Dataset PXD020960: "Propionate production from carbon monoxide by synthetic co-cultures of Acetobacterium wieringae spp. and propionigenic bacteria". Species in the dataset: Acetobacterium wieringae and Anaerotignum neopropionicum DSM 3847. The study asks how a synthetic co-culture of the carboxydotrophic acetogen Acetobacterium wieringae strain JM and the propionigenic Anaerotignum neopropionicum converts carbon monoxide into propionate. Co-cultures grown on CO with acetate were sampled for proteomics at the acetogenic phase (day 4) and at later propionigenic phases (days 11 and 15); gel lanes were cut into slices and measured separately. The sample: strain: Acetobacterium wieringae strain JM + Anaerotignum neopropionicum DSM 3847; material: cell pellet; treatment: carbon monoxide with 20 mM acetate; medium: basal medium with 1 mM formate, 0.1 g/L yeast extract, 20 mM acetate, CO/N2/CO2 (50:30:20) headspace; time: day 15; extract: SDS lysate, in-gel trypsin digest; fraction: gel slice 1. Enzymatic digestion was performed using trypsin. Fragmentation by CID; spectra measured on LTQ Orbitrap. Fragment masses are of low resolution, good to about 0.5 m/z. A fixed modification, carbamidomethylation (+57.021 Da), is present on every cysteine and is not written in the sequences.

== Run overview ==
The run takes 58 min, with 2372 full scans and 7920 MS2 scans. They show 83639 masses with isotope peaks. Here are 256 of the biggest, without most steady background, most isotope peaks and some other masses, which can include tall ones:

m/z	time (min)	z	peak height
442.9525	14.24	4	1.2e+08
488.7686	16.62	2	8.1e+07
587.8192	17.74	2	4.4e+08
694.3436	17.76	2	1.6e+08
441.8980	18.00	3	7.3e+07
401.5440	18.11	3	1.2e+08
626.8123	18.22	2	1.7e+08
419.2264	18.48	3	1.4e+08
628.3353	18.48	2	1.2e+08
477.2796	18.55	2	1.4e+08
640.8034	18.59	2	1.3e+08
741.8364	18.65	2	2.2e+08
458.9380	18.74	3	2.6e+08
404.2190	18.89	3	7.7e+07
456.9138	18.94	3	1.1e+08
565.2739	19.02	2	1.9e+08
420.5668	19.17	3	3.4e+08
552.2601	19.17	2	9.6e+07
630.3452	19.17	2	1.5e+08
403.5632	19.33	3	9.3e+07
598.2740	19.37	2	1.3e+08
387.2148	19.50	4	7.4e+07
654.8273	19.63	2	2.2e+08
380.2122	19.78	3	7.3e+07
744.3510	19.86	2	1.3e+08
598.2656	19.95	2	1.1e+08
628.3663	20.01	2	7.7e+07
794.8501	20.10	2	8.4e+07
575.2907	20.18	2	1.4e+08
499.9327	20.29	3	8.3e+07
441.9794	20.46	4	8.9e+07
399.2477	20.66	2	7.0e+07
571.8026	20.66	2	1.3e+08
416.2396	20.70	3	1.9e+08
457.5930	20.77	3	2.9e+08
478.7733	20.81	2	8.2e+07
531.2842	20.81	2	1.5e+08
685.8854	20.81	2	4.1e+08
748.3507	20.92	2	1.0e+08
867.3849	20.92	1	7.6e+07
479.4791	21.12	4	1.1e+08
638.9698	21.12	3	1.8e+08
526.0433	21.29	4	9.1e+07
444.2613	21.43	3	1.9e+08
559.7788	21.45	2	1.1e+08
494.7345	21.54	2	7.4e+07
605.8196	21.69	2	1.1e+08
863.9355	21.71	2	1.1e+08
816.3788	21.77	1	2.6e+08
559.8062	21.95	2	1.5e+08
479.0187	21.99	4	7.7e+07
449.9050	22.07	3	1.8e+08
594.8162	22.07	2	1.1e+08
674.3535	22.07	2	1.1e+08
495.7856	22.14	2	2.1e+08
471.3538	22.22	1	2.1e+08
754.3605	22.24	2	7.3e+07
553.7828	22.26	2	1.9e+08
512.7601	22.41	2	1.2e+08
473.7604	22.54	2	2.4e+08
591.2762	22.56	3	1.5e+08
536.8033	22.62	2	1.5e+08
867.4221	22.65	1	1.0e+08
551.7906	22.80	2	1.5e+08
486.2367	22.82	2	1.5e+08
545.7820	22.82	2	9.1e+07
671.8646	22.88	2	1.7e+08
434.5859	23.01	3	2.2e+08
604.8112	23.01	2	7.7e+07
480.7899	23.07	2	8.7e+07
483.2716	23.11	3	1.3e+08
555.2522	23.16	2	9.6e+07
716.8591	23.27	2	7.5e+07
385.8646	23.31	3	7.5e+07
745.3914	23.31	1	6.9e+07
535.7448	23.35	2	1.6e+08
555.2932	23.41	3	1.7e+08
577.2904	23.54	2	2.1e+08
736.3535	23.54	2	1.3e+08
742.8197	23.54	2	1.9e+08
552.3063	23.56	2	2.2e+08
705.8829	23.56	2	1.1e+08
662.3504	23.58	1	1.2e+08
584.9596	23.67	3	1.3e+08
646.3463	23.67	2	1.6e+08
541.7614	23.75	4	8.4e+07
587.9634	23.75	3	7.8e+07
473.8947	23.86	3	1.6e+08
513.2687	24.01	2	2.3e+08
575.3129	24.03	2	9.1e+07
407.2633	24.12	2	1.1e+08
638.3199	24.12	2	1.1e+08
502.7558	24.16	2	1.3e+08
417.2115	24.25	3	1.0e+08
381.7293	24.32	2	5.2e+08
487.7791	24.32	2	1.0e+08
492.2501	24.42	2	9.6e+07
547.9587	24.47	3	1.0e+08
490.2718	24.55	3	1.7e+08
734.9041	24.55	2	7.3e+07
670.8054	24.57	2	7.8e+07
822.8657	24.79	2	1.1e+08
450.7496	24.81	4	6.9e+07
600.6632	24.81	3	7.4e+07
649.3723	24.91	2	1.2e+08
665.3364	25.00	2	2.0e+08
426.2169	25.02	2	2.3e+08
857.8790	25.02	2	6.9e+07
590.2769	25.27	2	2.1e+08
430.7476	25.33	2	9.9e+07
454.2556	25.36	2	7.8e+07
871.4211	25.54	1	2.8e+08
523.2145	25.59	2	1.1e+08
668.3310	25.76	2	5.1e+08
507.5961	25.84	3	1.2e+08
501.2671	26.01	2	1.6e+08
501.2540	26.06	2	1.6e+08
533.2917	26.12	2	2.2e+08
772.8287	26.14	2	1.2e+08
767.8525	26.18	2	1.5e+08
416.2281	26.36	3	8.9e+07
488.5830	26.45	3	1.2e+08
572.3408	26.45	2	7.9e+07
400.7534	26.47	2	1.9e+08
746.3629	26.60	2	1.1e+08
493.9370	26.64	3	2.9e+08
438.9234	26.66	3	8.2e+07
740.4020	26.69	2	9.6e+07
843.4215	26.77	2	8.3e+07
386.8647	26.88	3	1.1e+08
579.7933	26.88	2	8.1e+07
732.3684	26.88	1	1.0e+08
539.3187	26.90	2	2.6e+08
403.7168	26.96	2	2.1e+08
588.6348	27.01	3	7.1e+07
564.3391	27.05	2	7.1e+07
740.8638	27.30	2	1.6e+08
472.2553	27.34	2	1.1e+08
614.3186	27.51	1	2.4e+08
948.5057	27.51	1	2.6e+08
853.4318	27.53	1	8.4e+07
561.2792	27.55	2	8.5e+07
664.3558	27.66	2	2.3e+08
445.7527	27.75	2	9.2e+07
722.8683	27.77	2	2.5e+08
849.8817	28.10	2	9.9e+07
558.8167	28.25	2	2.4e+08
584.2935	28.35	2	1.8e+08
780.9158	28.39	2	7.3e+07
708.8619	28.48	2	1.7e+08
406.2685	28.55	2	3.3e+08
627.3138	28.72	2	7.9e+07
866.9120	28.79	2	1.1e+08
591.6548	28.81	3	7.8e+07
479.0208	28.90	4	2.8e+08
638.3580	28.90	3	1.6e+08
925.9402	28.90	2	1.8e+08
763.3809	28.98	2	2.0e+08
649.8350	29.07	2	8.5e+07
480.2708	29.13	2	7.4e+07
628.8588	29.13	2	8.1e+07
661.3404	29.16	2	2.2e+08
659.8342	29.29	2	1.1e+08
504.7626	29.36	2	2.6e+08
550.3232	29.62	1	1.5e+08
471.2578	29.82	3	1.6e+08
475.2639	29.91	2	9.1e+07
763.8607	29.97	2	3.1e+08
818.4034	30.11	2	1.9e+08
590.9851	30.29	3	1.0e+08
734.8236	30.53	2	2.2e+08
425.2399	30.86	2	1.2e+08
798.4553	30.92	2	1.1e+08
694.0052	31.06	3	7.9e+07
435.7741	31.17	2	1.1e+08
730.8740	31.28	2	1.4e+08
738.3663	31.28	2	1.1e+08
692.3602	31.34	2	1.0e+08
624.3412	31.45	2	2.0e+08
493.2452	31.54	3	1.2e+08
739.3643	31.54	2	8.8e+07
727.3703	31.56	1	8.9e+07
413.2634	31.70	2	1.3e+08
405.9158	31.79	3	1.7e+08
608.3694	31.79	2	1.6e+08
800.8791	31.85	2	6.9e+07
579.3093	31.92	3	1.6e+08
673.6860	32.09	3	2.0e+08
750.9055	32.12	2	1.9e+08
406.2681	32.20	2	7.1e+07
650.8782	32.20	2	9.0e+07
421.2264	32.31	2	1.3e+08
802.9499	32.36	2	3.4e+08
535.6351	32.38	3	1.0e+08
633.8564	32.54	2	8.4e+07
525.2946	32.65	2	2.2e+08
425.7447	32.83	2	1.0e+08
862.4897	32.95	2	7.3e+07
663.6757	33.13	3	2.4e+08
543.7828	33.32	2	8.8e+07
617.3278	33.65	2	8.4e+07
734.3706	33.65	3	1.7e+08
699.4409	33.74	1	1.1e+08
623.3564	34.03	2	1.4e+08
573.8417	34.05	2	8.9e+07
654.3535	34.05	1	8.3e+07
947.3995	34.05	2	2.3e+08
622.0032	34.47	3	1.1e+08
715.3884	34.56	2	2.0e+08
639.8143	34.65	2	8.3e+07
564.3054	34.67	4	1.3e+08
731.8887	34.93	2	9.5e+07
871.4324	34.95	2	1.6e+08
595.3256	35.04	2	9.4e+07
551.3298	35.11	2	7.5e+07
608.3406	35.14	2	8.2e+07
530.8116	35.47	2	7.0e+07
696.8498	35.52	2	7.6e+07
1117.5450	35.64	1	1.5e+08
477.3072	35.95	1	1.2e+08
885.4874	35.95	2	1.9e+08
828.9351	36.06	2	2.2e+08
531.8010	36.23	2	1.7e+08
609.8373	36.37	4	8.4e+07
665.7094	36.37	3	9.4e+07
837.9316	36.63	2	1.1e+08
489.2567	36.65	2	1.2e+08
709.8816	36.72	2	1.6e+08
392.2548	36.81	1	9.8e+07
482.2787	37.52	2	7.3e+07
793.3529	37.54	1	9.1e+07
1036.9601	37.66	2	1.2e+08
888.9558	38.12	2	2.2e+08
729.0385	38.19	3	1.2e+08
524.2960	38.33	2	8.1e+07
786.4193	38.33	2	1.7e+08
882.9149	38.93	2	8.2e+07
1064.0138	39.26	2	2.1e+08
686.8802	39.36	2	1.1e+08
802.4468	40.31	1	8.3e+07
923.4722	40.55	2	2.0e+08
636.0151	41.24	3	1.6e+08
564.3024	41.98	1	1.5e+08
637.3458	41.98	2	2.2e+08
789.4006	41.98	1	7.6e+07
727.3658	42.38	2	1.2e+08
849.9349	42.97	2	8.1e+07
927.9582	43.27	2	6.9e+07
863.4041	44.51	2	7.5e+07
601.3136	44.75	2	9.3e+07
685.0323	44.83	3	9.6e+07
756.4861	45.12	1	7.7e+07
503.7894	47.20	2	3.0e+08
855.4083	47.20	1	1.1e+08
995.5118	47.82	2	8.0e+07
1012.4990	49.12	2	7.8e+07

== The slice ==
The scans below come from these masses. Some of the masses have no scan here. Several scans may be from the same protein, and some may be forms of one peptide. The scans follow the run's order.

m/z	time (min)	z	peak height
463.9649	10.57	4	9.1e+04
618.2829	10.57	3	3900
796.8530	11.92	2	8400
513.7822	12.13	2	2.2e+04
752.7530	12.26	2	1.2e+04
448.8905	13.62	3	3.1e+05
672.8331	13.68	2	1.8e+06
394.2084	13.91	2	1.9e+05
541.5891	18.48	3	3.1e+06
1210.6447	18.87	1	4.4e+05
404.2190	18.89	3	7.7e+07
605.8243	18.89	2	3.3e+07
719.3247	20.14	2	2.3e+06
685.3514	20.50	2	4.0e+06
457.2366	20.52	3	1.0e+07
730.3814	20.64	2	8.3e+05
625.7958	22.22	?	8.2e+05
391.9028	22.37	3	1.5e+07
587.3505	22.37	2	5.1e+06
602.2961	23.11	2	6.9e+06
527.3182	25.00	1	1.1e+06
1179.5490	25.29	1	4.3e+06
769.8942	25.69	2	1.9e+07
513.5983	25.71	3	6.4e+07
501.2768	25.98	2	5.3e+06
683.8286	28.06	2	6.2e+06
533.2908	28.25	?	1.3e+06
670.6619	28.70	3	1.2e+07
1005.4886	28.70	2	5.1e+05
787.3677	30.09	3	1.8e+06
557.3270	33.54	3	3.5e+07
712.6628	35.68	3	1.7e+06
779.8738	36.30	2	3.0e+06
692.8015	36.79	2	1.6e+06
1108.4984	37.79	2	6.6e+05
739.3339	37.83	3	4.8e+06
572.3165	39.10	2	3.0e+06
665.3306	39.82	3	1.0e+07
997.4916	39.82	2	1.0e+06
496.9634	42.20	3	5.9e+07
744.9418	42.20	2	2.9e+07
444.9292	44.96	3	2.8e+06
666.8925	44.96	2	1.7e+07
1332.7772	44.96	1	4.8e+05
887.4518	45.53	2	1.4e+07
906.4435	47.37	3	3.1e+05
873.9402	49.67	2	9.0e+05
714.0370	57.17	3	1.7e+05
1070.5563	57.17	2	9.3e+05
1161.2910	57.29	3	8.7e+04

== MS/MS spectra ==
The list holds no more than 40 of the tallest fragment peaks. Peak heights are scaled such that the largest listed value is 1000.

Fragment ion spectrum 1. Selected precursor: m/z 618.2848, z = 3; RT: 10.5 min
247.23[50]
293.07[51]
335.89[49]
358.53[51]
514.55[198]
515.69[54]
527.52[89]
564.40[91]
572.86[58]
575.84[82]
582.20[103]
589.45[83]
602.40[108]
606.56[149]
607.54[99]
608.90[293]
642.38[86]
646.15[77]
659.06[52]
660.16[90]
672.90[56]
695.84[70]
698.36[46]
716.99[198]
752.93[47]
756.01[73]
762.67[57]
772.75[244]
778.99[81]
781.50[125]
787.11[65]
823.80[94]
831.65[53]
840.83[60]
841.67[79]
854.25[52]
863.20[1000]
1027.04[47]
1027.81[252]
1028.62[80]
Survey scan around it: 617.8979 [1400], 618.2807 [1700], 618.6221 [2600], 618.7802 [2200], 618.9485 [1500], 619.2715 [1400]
Ions assigned: y10^2 660.16, y11^2 716.99, y12^2 781.50, y13^2 863.20, y13^3 575.84, b5 698.36, y8^2 or b12^3 514.55
Top hit: KYENYKPENCTNHR [0.99]
Source protein: Anaerobic sulfatase-maturating enzyme (CLNEO_20530, A0A136WDT2, Anaerotignum neopropionicum)

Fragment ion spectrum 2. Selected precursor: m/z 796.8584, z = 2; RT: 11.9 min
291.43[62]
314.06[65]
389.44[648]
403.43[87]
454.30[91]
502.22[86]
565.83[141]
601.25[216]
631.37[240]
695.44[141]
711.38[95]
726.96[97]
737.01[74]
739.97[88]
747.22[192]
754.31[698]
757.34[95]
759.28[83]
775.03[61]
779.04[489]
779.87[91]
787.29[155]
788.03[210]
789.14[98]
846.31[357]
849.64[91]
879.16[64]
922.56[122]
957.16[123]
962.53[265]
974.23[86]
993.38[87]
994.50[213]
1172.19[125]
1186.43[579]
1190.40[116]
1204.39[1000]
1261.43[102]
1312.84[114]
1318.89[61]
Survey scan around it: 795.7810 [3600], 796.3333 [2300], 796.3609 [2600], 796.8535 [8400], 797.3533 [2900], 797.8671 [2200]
Ions assigned: y3 389.44, y4 502.22, y6 759.28, y7 846.31, y8 974.23, y10 1190.40, y11 1261.43, b7 747.22, b9 962.53, b11 1204.39, b3-H2O 314.06, b6-H2O 601.25, b11-H2O 1186.43, y5 or y11^2 631.37, parent-H2O^2 788.03
Top hit: DSEASEQSQEINQK [0.99]
Source protein: ATP-dependent helicase/nuclease subunit A (addA, A0A1F2PGV6, Acetobacterium wieringae)

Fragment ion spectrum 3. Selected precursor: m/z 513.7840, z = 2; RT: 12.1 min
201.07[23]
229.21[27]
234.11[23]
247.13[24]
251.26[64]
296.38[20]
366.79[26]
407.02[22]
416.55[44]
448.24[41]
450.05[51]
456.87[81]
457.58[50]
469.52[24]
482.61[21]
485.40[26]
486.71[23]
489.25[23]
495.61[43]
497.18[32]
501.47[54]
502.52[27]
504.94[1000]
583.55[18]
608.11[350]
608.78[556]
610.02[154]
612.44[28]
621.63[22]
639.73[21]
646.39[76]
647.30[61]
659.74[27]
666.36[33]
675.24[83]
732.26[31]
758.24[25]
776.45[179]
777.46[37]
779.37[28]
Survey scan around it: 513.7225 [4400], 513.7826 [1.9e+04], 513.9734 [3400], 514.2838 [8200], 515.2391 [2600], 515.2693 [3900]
Ions assigned: y6 675.24, y7 776.45, b2 251.26, y4-H2O 485.40, parent-H2O^2 504.94, y7 isotope 777.46
Top hit: IHTTAENLK [0.40] / something unlisted [0.60]
Source protein: Nigerythrin (ngr, A0A1F2PHY6, Acetobacterium wieringae), if the peptide is right

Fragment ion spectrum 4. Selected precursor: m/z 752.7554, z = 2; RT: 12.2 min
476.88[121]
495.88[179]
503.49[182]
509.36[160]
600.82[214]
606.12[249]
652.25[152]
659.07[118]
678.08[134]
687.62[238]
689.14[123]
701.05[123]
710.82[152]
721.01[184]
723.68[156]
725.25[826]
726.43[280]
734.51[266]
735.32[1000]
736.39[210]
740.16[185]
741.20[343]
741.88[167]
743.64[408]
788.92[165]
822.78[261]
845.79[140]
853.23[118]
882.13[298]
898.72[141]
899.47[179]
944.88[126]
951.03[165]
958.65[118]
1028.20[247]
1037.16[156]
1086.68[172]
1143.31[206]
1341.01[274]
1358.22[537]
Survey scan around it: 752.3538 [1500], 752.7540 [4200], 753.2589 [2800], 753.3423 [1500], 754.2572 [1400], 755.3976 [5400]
Ions assigned: y4 476.88, b8 1028.20, b9 1143.31, b11 1358.22, y5 or b5-NH3 606.12, y7 or b7-NH3 882.13, parent-H2O^2 743.64
Top hit: DDYDNEM[Oxidation]EDSQQ [0.99]
Source protein: Na/Pi cotransporter family protein (FXB42_08580, A0A5D0WNT8, Acetobacterium wieringae)

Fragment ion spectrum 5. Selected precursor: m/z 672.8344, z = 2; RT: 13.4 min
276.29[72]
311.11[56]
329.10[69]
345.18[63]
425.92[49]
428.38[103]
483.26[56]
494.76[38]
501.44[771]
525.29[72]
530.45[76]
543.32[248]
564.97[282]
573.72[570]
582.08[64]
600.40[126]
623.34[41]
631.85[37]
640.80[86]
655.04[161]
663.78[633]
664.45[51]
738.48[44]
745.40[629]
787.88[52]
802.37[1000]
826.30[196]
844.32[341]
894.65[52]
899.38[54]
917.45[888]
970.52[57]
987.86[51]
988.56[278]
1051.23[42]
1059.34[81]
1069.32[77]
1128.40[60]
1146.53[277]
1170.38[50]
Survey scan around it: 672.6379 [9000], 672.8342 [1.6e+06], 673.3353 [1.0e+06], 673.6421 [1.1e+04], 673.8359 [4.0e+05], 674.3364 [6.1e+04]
Ions assigned: y2 276.29, y4 501.44, y6 745.40, y7 802.37, y8 917.45, y9 988.56, y9^2 494.76, y10 1059.34, y10^2 530.45, y11 1146.53, y11^2 573.72, y12^2 623.34, b5 428.38, b6 543.32, b7 600.40, b9 844.32, b12 1170.38, y4-H2O 483.26, y8-H2O 899.38, y9-H2O 970.52, y11-H2O 1128.40, y11-H2O^2 564.97, b6-H2O 525.29, b9-H2O 826.30, a4 329.10, parent-H2O^2 663.78
Top hit: VVSAADGPM[Oxidation]PQTR [0.99]
Source protein: Elongation factor Tu (tufA_2, A0A1F2PCN9, Acetobacterium wieringae)

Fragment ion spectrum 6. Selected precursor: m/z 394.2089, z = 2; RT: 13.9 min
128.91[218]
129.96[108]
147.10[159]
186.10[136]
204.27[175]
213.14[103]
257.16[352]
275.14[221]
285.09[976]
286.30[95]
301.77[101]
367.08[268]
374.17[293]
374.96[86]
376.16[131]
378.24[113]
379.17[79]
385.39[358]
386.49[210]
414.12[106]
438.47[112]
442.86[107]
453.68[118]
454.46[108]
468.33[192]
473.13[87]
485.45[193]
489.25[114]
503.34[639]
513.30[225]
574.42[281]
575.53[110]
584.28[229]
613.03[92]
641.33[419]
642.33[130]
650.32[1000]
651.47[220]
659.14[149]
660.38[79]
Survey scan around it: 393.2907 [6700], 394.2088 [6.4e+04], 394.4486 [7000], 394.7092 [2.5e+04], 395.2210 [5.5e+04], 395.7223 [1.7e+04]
Ions assigned: y1 147.10, y2 204.27, y3 275.14, y4 374.17, y5 503.34, y6 650.32, b2 285.09, b3 414.12, b4 513.30, b5 584.28, b6 641.33, y2-H2O 186.10, a2 or y3-H2O 257.16, parent-H2O^2 385.39, b6 isotope 642.33, y6 isotope 651.47
Top hit: HFEVAGK [0.99]
Source protein: Nigerythrin (ngr, A0A1F2PHY6, Acetobacterium wieringae)

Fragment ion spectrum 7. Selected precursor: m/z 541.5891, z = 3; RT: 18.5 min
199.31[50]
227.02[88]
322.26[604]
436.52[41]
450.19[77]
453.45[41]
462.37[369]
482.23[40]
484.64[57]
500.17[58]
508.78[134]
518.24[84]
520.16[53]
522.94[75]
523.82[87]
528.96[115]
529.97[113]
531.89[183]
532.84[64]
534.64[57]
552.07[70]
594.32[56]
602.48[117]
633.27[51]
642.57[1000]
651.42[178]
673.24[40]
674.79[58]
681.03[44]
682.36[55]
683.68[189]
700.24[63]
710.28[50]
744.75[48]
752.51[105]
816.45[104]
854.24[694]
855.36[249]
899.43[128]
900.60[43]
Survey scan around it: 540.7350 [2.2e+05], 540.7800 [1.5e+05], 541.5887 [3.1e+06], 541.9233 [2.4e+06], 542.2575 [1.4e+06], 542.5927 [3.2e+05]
Ions assigned: -
Top hit: none found

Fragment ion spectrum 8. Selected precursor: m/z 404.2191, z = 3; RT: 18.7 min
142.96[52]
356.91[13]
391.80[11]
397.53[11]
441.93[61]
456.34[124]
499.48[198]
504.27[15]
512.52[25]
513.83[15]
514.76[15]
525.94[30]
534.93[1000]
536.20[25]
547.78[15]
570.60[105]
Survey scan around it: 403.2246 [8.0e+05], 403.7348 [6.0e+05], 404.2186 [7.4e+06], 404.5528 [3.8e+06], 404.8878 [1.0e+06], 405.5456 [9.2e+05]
Ions assigned: y8^2 441.93, y9^2 499.48, y10^2 534.93, y11^2 570.60, b2 142.96, y10-H2O^2 525.94
Top hit: AAADAETLHALK [0.90]
Source protein: Nigerythrin (ngr, A0A1F2PHY6, Acetobacterium wieringae)

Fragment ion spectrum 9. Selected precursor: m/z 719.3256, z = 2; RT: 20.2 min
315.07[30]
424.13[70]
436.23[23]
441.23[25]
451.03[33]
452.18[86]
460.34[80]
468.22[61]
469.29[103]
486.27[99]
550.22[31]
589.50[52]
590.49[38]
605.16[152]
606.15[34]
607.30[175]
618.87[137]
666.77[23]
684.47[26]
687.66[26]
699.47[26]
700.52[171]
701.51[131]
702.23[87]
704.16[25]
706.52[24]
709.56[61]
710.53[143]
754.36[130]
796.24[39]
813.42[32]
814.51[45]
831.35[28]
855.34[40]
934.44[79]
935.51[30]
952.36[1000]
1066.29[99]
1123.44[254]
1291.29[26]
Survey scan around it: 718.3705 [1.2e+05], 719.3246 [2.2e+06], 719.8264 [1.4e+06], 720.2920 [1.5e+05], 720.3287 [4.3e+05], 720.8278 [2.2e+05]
Ions assigned: y3 436.23, y4 550.22, y5 607.30, y6 754.36, y7 855.34, y8 952.36, y9 1066.29, y10 1123.44, y11^2 618.87, b3 315.07, b5 486.27, b7 684.47, b8 831.35, y8-H2O 934.44, b5-H2O 468.22, b5-NH3 469.29, b8-H2O 813.42, b8-NH3 814.51, parent-H2O^2 710.53
Top hit: SNLGNPTFGNCEK [0.99]
Source protein: Leucine-rich repeat protein (FXB42_07880, A0A5D0WNV2, Acetobacterium wieringae)

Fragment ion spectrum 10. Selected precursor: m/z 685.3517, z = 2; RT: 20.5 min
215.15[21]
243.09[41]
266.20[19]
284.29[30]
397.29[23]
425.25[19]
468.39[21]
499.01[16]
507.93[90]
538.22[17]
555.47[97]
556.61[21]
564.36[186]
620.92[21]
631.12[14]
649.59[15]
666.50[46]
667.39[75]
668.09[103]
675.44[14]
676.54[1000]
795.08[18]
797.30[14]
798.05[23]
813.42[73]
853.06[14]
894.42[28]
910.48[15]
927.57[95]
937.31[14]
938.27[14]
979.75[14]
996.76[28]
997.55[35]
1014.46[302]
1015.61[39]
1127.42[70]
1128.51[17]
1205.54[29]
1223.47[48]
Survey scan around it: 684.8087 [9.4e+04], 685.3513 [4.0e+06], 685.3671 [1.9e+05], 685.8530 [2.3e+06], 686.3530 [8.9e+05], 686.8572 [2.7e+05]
Ions assigned: y2 284.29, y3 397.29, y4 468.39, y5 555.47, y7 813.42, y8 927.57, y9 1014.46, y9^2 507.93, y10 1127.42, y10^2 564.36, y11^2 620.92, b2 243.09, b11 1223.47, y6-H2O 666.50, y6-NH3 667.39, y9-NH3 997.55, b6-H2O 668.09, b11-H2O 1205.54, a2 215.15, parent-H2O^2 676.54, y5 isotope 556.61, y9 isotope 1015.61, y10 isotope 1128.51
Top hit: ELISNEESALHK [0.99]
Source protein: Anaerobic sulfatase-maturating enzyme (CLNEO_20530, A0A136WDT2, Anaerotignum neopropionicum)

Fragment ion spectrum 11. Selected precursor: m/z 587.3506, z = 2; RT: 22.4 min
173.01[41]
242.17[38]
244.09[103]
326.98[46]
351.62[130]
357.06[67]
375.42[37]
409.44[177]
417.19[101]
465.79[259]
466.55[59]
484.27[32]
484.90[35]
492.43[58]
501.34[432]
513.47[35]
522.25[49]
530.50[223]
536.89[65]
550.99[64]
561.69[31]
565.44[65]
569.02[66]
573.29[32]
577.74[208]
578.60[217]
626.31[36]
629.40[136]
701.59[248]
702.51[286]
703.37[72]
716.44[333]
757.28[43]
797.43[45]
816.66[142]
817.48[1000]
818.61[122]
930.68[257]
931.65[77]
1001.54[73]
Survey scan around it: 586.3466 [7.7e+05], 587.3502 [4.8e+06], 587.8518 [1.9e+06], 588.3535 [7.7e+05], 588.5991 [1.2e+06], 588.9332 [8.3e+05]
Ions assigned: y3 417.19, y4 530.50, y5 629.40, y6 716.44, y7 817.48, y7^2 409.44, y8 930.68, y8^2 465.79, y9 1001.54, y9^2 501.34, y10^2 536.89, b2 173.01, b3 244.09, b4 357.06, b8 757.28, b7-H2O 626.31, parent-H2O^2 578.60, y7 isotope 818.61, y8 isotope 931.65
Top hit: TAAITSVLNKR [0.99]
Source protein: Elongation factor Tu (tufA_2, A0A1F2PCN9, Acetobacterium wieringae)

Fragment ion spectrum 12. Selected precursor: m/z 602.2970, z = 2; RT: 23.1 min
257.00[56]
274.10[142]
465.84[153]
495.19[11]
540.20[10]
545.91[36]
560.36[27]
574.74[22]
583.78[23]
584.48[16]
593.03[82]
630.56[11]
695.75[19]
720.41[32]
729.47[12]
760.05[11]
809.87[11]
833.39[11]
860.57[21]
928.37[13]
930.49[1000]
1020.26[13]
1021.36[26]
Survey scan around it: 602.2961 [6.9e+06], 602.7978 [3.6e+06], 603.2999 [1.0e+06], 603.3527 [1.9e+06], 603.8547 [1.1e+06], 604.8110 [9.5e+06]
Ions assigned: y5 560.36, y6 720.41, y8 930.49, y8^2 465.84, y9^2 545.91, b2 274.10, b2-NH3 257.00, parent-H2O^2 593.03
Top hit: LCPLCGNIEK [0.99]
Source protein: Nigerythrin (ngr, A0A1F2PHY6, Acetobacterium wieringae)

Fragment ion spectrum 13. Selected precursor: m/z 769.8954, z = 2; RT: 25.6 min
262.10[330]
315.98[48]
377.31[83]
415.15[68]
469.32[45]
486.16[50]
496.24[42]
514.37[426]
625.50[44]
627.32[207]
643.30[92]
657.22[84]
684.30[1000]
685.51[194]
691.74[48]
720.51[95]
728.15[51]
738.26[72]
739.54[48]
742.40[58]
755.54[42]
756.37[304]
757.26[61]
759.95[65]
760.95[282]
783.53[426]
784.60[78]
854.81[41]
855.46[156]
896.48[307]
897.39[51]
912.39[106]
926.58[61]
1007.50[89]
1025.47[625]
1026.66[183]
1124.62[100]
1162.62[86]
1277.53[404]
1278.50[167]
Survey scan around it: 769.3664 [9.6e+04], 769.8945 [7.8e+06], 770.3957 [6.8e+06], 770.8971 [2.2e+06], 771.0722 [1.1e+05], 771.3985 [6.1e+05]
Ions assigned: y2 262.10, y3 377.31, y5 627.32, y6 684.30, y7 783.53, y8 896.48, y9 1025.47, y10 1124.62, y12^2 691.74, y13^2 720.51, b4 415.15, b6 643.30, b7 756.37, b8 855.46, b9 912.39, b11 1162.62, b12 1277.53, b7-H2O 738.26, a5 486.16, y4 or b5 514.37, b10-H2O or y9-H2O 1007.50, parent-H2O^2 760.95, b7 isotope 757.26, y7 isotope 784.60, y8 isotope 897.39, y9 isotope 1026.66, b12 isotope 1278.50
Top hit: VGEEVEIVGIHDSR [0.99]
Source protein: Elongation factor Tu (tufA_2, A0A1F2PCN9, Acetobacterium wieringae)

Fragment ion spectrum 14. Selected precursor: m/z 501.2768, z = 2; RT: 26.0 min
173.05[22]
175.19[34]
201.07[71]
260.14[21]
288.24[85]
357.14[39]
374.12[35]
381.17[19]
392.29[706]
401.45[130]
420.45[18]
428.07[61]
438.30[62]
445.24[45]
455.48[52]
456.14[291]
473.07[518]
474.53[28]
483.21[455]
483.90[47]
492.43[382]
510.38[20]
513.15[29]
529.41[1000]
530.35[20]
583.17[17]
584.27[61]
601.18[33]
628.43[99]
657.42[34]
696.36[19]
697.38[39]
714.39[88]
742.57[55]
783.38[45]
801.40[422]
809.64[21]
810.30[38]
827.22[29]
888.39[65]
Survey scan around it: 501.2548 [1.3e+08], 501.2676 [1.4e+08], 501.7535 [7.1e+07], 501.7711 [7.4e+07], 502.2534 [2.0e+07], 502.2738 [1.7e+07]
Ions assigned: y1 175.19, y2 288.24, y3 401.45, y5 529.41, y6 628.43, y7 742.57, b3 260.14, b4 374.12, b5 473.07, b7 601.18, b8 714.39, b4-NH3 357.14, b5-NH3 456.14, b6-NH3 513.15, b7-NH3 584.27, b8-H2O 696.36, b8-NH3 697.38, a5 445.24, parent-H2O^2 492.43
Top hit: SGDNVGALLR [0.90]
Source protein: Elongation factor Tu (tufA_2, A0A1F2PCN9, Acetobacterium wieringae)

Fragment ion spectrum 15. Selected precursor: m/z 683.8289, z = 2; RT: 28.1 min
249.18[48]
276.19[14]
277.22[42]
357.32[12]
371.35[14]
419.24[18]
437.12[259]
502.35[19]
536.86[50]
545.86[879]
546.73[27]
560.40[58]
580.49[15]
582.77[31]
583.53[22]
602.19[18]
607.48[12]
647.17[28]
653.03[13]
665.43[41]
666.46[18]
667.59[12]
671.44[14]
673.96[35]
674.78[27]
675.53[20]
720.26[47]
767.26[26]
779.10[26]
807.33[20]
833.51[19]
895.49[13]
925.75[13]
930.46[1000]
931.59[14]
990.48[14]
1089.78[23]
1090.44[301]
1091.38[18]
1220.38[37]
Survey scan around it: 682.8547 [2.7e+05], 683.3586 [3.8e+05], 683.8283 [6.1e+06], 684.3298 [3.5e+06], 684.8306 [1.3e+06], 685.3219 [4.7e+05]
Relative to scan 12, the neutral mass is about 163.06 Da heavier. The peaks in common include scan 12's y5, y6, y8 and y9^2. Moved by the same mass: that scan's b2 to 437.12 (b3 here).
Ions assigned: y5 560.40, y6 720.26, y8 930.46, y9 1090.44, y9^2 545.86, b2 277.22, b3 437.12, b5 647.17, b6 807.33, b10 1220.38, y9-H2O^2 536.86, a2 249.18, y8 isotope 931.59
Top hit: YLCPLCGNIEK [0.99]
Source protein: Nigerythrin (ngr, A0A1F2PHY6, Acetobacterium wieringae)

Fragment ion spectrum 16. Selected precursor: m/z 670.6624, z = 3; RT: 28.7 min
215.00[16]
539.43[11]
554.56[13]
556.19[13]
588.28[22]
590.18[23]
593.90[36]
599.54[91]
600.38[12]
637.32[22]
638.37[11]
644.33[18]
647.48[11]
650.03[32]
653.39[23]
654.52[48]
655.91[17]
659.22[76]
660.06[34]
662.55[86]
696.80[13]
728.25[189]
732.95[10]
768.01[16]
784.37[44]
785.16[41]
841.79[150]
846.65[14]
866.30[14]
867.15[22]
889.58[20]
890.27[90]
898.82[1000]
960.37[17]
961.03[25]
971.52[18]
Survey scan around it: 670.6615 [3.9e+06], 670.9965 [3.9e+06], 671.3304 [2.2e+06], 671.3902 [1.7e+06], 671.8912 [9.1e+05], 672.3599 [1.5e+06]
Ions assigned: y13^2 728.25, y14^2 784.37, y15^2 841.79, y16^2 898.82, y16^3 599.54, y17^3 637.32, y16-NH3^2 890.27
Top hit: TLNNLM[Oxidation]EAFAGESQANRK [0.99]
Source protein: Nigerythrin (ngr, A0A1F2PHY6, Acetobacterium wieringae)

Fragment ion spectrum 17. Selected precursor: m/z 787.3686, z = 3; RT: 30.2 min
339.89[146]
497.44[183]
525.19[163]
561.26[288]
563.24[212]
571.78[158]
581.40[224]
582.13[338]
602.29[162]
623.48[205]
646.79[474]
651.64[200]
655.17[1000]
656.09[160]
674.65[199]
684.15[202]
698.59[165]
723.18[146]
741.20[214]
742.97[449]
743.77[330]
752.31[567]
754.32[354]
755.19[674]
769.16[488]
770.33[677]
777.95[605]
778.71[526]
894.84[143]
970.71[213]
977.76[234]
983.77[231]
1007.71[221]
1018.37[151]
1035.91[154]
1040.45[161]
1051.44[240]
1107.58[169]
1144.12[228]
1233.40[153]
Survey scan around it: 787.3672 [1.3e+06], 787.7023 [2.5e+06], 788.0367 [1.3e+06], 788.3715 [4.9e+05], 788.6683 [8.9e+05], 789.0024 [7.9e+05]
Ions assigned: -
Top hit: no reliable match

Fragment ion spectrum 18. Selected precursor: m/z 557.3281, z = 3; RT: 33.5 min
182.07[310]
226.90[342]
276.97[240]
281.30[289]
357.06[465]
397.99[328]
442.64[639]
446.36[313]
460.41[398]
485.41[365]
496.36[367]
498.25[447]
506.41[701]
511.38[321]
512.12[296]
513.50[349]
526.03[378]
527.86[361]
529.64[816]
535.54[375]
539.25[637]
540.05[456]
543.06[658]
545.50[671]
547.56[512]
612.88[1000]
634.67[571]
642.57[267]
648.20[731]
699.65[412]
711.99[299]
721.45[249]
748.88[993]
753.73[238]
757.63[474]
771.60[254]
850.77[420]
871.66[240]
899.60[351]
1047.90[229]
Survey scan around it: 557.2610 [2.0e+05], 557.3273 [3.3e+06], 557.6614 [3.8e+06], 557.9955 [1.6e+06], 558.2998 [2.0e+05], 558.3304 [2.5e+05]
Ions assigned: -
Top hit: no confident match

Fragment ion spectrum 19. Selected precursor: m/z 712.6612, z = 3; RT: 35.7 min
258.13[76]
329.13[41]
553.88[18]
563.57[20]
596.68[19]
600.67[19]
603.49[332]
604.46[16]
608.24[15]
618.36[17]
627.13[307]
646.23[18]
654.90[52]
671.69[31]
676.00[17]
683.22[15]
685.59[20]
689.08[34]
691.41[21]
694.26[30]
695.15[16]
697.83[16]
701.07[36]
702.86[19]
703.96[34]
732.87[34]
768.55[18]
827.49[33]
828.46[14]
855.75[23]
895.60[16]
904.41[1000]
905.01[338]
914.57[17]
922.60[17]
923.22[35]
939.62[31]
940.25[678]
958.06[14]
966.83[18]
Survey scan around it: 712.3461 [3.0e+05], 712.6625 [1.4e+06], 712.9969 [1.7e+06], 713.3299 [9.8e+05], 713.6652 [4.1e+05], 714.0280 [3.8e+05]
Ions assigned: y14^2 855.75, y15^2 904.41, y15^3 603.49, y16^2 940.25, y16^3 627.13, y17^3 689.08, b2 258.13, b3 329.13
Top hit: AWAPCAEDLWEQAPHAQR [0.90]
Source protein: Anaerobic sulfatase-maturating enzyme (CLNEO_20530, A0A136WDT2, Anaerotignum neopropionicum)

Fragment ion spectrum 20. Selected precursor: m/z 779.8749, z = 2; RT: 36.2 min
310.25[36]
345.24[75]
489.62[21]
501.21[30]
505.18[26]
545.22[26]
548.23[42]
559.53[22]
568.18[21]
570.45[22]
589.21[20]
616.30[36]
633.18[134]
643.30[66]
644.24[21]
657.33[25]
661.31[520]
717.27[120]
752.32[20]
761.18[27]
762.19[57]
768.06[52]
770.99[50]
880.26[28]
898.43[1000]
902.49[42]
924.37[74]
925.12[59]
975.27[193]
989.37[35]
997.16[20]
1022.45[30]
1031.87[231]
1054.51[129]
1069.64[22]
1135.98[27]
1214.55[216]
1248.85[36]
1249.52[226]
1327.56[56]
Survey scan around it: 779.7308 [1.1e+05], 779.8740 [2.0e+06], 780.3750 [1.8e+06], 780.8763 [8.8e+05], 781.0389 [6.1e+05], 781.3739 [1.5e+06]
Ions assigned: y2 310.25, y5 657.33, y8 898.43, y10 1054.51, y11 1214.55, y12 1327.56, b3 345.24, b4 505.18, b6 661.31, b9 902.49, b10 989.37, b12 1249.52, b6-H2O 643.30, a6 633.18, parent-H2O^2 770.99
Top hit: CAICGVPGSSFIKY [0.99]
Source protein: Nigerythrin (ngr, A0A1F2PHY6, Acetobacterium wieringae)

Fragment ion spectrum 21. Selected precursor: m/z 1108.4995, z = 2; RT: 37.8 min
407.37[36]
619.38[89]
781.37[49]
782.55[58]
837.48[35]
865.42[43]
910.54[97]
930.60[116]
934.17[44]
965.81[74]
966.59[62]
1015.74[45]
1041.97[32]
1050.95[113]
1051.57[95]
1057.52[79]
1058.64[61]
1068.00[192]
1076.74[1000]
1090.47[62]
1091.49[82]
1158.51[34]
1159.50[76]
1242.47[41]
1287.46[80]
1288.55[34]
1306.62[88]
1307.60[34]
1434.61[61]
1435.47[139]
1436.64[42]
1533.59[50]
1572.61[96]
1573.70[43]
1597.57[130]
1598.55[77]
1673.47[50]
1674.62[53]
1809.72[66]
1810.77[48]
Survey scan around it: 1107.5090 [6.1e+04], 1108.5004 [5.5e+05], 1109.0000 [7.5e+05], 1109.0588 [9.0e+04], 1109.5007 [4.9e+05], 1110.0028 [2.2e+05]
Ions assigned: y3 407.37, y5 619.38, y6 782.55, y9 1159.50, y10 1306.62, y11 1435.47, y12 1572.61, y13^2 837.48, y15^2 930.60, y16^2 965.81, y17^2 1015.74, y18^2 1050.95, b8 781.37, b9 910.54, b10 1057.52, b11 1158.51, b12 1287.46, b13 1434.61, b14 1597.57, b16 1809.72, y18-H2O^2 1041.97, y10 isotope 1307.60, y11 isotope 1436.64, y12 isotope 1573.70, b14 isotope 1598.55, b16 isotope 1810.77
Top hit: DAVAGETHEFTEM[Oxidation]YPDFLK [0.99]
Source protein: Nigerythrin (ngr, A0A1F2PHY6, Acetobacterium wieringae)

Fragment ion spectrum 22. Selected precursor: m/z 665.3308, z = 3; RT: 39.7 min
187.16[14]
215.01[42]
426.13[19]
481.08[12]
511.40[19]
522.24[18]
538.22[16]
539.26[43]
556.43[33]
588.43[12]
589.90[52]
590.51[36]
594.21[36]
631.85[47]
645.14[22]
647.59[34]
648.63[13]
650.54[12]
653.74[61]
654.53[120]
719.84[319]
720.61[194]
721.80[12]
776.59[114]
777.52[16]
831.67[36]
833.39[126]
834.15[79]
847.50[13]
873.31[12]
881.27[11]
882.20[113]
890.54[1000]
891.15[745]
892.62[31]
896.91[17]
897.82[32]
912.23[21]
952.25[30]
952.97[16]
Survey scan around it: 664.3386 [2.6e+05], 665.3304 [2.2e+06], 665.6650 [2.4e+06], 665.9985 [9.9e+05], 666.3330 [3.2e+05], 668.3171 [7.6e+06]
Relative to scan 16, the neutral mass is about 15.99 Da lighter. Moved by the same mass, divided by the ion's charge: that scan's y13^2 to 719.84, y14^2 to 776.59, y15^2 to 833.39, y16^2 to 890.54, y16^3 to 594.21.
Ions assigned: y11^2 589.90, y12^2 654.53, y13^2 719.84, y14^2 776.59, y15^2 833.39, y16^2 890.54, y16^3 594.21, y17^3 631.85, b2 215.01, b5 556.43, b5-NH3 539.26
Top hit: TLNNLMEAFAGESQANRK [0.90]
Source protein: Nigerythrin (ngr, A0A1F2PHY6, Acetobacterium wieringae)

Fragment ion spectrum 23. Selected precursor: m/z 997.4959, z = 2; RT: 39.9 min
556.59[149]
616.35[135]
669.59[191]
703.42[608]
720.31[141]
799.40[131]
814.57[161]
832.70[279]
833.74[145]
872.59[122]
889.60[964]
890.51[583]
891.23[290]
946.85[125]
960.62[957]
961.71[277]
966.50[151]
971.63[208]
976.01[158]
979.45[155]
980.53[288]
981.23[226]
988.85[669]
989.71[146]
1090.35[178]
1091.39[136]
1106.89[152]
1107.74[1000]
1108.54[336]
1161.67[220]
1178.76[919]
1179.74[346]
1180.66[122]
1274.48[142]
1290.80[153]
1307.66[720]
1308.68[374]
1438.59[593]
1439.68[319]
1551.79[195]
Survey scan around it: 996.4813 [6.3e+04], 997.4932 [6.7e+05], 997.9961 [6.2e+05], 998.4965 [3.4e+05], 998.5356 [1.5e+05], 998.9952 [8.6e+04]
Ions assigned: y5 616.35, y6 703.42, y7 832.70, y8 889.60, y9 960.62, y10 1107.74, y11 1178.76, y12 1307.66, y13 1438.59, y13^2 720.31, y14 1551.79, b5 556.59, y7-H2O 814.57, y8-NH3 872.59, y11-NH3 1161.67, y12-NH3 1290.80, b6-H2O 669.59, b7-NH3 799.40, parent-H2O^2 988.85, y8 isotope 890.51, y9 isotope 961.71, y11 isotope 1179.74, y12 isotope 1308.68, y13 isotope 1439.68
Top hit: TLNNLMEAFAGESQANRK [0.99]
Source protein: Nigerythrin (ngr, A0A1F2PHY6, Acetobacterium wieringae)

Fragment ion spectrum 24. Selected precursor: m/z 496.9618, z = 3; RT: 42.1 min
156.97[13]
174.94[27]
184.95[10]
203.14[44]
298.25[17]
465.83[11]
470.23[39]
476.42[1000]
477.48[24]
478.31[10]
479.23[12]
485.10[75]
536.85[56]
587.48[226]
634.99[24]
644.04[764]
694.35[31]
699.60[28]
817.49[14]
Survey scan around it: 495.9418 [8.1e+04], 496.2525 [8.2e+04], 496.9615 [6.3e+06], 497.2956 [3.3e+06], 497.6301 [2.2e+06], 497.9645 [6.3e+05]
Ions assigned: y7 817.49, y11^2 587.48, y12^2 644.04, y13^2 694.35, b2 203.14, y6-NH3 699.60, y12-H2O^2 634.99, b5-H2O 470.23
Top hit: TTLTAAITSVLNKR [0.99]
Source protein: Elongation factor Tu (tufA_2, A0A1F2PCN9, Acetobacterium wieringae)

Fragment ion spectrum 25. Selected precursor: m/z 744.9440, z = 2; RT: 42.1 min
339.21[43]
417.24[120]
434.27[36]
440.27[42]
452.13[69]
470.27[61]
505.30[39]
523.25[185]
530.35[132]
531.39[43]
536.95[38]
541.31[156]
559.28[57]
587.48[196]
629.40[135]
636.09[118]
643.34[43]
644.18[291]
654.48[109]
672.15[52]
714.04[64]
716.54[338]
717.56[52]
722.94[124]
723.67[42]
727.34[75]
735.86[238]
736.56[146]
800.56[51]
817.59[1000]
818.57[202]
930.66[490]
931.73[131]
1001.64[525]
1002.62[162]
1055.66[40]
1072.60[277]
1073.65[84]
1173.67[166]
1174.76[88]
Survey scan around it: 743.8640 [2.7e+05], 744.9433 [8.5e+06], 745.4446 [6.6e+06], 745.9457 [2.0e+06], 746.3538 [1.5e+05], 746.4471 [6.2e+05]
The same neutral mass as scan 24, in a different charge state and at about the same time. Recurring here: scan 24's y7, y11^2 and y12^2.
Ions assigned: y4 530.35, y5 629.40, y6 716.54, y7 817.59, y8 930.66, y9 1001.64, y10^2 536.95, y11 1173.67, y11^2 587.48, y12^2 644.18, b6 559.28, y7-NH3 800.56, b5-H2O 470.27, b6-H2O 541.31, b7-H2O 654.48, b4 or y3 417.24, b11 or y10 1072.60, parent-H2O^2 735.86, y6 isotope 717.56, y7 isotope 818.57, y8 isotope 931.73, y9 isotope 1002.62, y11 isotope 1174.76
Top hit: TTLTAAITSVLNKR [0.99]
Source protein: Elongation factor Tu (tufA_2, A0A1F2PCN9, Acetobacterium wieringae)

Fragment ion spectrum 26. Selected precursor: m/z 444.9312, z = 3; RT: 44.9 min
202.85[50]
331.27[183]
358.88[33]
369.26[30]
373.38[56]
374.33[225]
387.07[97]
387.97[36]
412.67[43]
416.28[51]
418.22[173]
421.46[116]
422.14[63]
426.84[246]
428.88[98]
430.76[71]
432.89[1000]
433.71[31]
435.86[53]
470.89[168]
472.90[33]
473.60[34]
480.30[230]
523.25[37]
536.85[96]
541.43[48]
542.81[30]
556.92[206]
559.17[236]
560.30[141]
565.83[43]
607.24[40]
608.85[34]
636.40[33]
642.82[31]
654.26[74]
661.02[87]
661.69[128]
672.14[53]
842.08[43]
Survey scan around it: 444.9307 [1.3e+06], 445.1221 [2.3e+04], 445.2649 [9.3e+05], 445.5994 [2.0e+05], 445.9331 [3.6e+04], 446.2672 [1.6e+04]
Against scan 24, the neutral mass is about 156.09 Da lighter. The peaks in common include scan 24's b2. Shifted by that mass, divided by the ion's charge: scan 24's y7 to 661.02 (y6 here), y12^2 to 565.83 (y11^2 here).
Ions assigned: y3 374.33, y6 661.02, y6^2 331.27, y11^2 565.83, b2 202.85, b6 559.17, b7 672.14, b8^2 387.07, b9^2 430.76, b10^2 480.30, b11^2 536.85, y11-H2O^2 556.92, b7-H2O 654.26
Top hit: TTLTAAITSVLNK [0.99]
Source protein: Elongation factor Tu (tufA_2, A0A1F2PCN9, Acetobacterium wieringae)

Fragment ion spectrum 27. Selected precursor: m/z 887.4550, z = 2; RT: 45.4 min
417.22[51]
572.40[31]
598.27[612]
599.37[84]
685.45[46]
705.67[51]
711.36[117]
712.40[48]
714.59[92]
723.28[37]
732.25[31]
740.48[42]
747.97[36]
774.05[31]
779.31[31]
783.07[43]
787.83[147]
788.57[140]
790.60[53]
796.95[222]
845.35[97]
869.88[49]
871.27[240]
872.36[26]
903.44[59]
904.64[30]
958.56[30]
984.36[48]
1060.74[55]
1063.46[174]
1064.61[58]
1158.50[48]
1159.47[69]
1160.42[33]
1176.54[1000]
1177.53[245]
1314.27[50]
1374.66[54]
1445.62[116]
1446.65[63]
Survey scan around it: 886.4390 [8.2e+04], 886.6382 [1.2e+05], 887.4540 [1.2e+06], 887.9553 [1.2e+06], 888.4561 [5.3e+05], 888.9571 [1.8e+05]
Ions assigned: -
Top hit: none found

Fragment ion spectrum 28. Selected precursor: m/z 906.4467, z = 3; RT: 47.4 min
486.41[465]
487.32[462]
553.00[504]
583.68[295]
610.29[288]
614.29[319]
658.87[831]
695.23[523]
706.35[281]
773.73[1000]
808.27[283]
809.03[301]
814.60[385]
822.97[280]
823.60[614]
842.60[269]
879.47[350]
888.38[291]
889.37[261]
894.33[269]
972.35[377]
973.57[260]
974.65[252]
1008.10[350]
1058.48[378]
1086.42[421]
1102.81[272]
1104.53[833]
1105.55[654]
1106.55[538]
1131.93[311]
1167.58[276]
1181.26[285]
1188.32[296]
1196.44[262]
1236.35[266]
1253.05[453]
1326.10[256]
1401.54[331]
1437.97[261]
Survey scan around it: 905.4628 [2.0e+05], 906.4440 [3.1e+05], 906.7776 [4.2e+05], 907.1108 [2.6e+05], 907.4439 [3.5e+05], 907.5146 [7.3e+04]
Ions assigned: y9 1104.53, y9^2 553.00, y11^2 658.87, y13^2 808.27, y16^2 972.35, y17^2 1008.10, y18^2 1058.48, y19^2 1131.93, y20^2 1188.32, y21^2 1253.05, b12 1401.54, y18^3 or y12-H2O^2 706.35, y9 isotope 1105.55
Top hit: IVELM[Oxidation]TAVDNWIPDPERDTDKPF [0.99]
Source protein: Elongation factor Tu (tufA_2, A0A1F2PCN9, Acetobacterium wieringae)

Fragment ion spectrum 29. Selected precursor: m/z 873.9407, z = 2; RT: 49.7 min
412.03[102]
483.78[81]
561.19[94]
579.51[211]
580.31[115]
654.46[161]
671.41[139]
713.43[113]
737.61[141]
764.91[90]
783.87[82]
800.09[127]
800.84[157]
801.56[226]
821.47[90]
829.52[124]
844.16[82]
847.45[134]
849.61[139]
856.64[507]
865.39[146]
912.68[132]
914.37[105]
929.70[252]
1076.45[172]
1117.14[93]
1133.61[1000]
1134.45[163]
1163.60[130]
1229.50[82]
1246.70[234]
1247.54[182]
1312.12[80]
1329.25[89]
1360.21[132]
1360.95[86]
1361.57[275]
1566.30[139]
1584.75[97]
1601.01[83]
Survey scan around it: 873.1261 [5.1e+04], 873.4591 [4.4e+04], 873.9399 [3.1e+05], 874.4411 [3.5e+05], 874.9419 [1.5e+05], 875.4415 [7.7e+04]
Ions assigned: y6 713.43, y9 1076.45, y10 1133.61, y11 1246.70, y12 1360.95, y13^2 737.61, b7 671.41, b15 1601.01, b7-NH3 654.46, b8-NH3 801.56, b11-H2O 1163.60, y8 or b9-H2O 929.70, y10 isotope 1134.45, y11 isotope 1247.54
Top hit: TTALNLGFESFFNGTK [0.99]
Source protein: Anaerobic sulfatase-maturating enzyme (CLNEO_20530, A0A136WDT2, Anaerotignum neopropionicum)

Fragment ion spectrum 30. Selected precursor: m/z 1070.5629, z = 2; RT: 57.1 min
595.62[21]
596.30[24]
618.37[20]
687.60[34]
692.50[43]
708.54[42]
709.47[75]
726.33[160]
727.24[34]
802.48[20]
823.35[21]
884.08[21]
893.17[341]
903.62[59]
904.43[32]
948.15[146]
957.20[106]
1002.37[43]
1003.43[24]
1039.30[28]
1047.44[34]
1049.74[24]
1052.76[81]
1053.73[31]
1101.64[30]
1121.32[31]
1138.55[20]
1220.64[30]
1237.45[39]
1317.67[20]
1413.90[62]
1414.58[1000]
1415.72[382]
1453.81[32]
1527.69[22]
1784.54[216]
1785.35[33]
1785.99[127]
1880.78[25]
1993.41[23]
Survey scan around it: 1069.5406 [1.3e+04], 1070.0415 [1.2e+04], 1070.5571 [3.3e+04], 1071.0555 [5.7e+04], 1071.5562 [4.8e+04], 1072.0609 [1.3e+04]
Ions assigned: y6 687.60, y7 802.48, y8 903.62, y9 1002.37, y10 1101.64, y12 1317.67, y13 1414.58, y14 1527.69, y16 1784.54, y16^2 893.17, y17^2 957.20, b6 726.33, b7 823.35, b9 1039.30, b10 1138.55, b11 1237.45, b13 1453.81, b17 1880.78, y16-H2O^2 884.08, y17-H2O^2 948.15, b5-NH3 596.30, b6-NH3 709.47, b11-NH3 1220.64, b6 isotope 727.24, y8 isotope 904.43, y9 isotope 1003.43, y13 isotope 1415.72, y16 isotope 1785.35
Top hit: LNQPCIPSEVVTDIENALK [0.90]
Source protein: Multifunctional fusion protein (carB, A0A136WI45, Anaerotignum neopropionicum)

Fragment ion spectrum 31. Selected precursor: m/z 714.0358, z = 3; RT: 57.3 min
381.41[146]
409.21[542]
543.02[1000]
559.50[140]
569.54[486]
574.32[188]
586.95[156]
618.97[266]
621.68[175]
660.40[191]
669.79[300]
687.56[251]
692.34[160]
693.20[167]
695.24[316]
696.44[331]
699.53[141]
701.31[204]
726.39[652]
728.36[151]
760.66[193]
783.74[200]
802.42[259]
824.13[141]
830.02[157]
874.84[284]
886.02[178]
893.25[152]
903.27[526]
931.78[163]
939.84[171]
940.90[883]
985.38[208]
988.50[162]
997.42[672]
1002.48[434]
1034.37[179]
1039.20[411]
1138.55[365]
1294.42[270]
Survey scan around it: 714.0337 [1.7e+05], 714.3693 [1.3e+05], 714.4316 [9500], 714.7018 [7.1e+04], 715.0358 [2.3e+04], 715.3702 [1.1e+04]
Same neutral mass as scan 30, in a different charge state and at about the same time. Recurring here: that scan's b6, b10, y7, y9 and y16^2.
Ions assigned: y5 574.32, y7 802.42, y9 1002.48, y16^2 893.25, b6 726.39, b10 1138.55, b10^2 569.54, b12^2 669.79, b14^2 783.74, b17^2 940.90, b18^2 997.42, b18-H2O^2 988.50
Top hit: LNQPCIPSEVVTDIENALK [0.90]
Source protein: Multifunctional fusion protein (carB, A0A136WI45, Anaerotignum neopropionicum)

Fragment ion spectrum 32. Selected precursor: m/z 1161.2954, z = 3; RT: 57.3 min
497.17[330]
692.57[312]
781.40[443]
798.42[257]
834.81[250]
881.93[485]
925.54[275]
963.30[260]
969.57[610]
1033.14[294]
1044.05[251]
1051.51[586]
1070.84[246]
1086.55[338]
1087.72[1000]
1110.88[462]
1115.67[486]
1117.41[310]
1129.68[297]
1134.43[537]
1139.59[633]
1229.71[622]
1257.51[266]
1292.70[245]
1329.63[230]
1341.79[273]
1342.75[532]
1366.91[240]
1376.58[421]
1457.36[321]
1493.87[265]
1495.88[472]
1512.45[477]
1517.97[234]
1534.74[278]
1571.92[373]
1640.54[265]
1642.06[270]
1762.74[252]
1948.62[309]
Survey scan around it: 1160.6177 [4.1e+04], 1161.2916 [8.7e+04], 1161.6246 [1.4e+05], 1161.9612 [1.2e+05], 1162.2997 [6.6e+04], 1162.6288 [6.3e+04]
Ions assigned: -
Top hit: unassigned

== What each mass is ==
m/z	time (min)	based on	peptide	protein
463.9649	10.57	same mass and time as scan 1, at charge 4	KYENYKPENCTNHR	Anaerobic sulfatase-maturating enzyme (A0A136WDT2)
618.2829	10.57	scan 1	KYENYKPENCTNHR	Anaerobic sulfatase-maturating enzyme (A0A136WDT2)
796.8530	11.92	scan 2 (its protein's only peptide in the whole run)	DSEASEQSQEINQK	addA (rests on one peptide)
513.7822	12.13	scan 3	IHTTAENLK (only a guess)	ngr, if the peptide is right
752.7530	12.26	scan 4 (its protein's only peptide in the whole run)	DDYDNEM[Oxidation]EDSQQ	Na/Pi cotransporter family protein (A0A5D0WNT8) (rests on one peptide)
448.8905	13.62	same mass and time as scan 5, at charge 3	VVSAADGPM[Oxidation]PQTR	Elongation factor Tu (A0A1F2PCN9)
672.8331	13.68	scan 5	VVSAADGPM[Oxidation]PQTR	Elongation factor Tu (A0A1F2PCN9)
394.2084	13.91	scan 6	HFEVAGK	ngr
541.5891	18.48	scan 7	unlabelled	-
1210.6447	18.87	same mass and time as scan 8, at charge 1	AAADAETLHALK	ngr
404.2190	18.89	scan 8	AAADAETLHALK	ngr
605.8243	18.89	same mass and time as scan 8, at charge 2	AAADAETLHALK	ngr
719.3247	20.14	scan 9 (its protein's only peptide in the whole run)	SNLGNPTFGNCEK	Leucine-rich repeat protein (A0A5D0WNV2) (rests on one peptide)
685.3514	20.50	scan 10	ELISNEESALHK	Anaerobic sulfatase-maturating enzyme (A0A136WDT2)
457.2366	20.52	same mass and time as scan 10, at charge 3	ELISNEESALHK	Anaerobic sulfatase-maturating enzyme (A0A136WDT2)
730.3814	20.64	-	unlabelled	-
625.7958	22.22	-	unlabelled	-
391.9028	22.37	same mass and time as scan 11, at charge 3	TAAITSVLNKR	Elongation factor Tu (A0A1F2PCN9)
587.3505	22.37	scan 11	TAAITSVLNKR	Elongation factor Tu (A0A1F2PCN9)
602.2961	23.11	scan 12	LCPLCGNIEK	ngr
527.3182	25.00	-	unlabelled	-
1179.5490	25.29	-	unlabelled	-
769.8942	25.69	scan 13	VGEEVEIVGIHDSR	Elongation factor Tu (A0A1F2PCN9)
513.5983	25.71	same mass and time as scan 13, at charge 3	VGEEVEIVGIHDSR	Elongation factor Tu (A0A1F2PCN9)
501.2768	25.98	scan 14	SGDNVGALLR	Elongation factor Tu (A0A1F2PCN9)
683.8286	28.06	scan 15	YLCPLCGNIEK	ngr
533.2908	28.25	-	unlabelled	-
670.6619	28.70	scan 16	TLNNLM[Oxidation]EAFAGESQANRK	ngr
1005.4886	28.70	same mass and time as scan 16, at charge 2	TLNNLM[Oxidation]EAFAGESQANRK	ngr
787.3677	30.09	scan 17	unlabelled	-
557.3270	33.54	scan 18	unlabelled	-
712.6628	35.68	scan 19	AWAPCAEDLWEQAPHAQR	Anaerobic sulfatase-maturating enzyme (A0A136WDT2)
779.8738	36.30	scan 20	CAICGVPGSSFIKY	ngr
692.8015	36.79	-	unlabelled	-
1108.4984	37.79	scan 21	DAVAGETHEFTEM[Oxidation]YPDFLK	ngr
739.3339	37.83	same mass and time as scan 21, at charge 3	DAVAGETHEFTEM[Oxidation]YPDFLK	ngr
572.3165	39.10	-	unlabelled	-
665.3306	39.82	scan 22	TLNNLMEAFAGESQANRK	ngr
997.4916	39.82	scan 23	TLNNLMEAFAGESQANRK	ngr
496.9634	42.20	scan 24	TTLTAAITSVLNKR	Elongation factor Tu (A0A1F2PCN9)
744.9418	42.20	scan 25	TTLTAAITSVLNKR	Elongation factor Tu (A0A1F2PCN9)
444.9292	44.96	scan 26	TTLTAAITSVLNK	Elongation factor Tu (A0A1F2PCN9)
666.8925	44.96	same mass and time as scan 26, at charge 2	TTLTAAITSVLNK	Elongation factor Tu (A0A1F2PCN9)
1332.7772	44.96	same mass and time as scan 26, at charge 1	TTLTAAITSVLNK	Elongation factor Tu (A0A1F2PCN9)
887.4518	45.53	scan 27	unlabelled	-
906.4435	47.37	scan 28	IVELM[Oxidation]TAVDNWIPDPERDTDKPF	Elongation factor Tu (A0A1F2PCN9)
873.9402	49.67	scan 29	TTALNLGFESFFNGTK	Anaerobic sulfatase-maturating enzyme (A0A136WDT2)
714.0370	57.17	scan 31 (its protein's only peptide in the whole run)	LNQPCIPSEVVTDIENALK	carB (rests on one peptide)
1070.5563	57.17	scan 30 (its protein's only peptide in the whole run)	LNQPCIPSEVVTDIENALK	carB (rests on one peptide)
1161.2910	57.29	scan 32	unlabelled	-

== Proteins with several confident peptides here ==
- Scans 1, 10, 19 and 29: 4 peptides of Anaerobic sulfatase-maturating enzyme (CLNEO_20530, A0A136WDT2, Anaerotignum neopropionicum). These scans cover residues 57-68, 84-99 and 440-471 of its 474 residues.
- Scans 5, 11, 13, 14, 24, 25, 26 and 28: 7 peptides of Elongation factor Tu (tufA_2, A0A1F2PCN9, Acetobacterium wieringae). These scans cover residues 26-39, 106-118, 191-213, 241-254 and 273-282 of its 397 residues.
- Scans 6, 8, 12, 15, 16, 20, 21, 22 and 23: 7 peptides of Nigerythrin (ngr, A0A1F2PHY6, Acetobacterium wieringae). These scans cover residues 6-23, 45-63, 73-91, 135-145 and 151-164 of its 164 residues. Scan 3 may belong here too.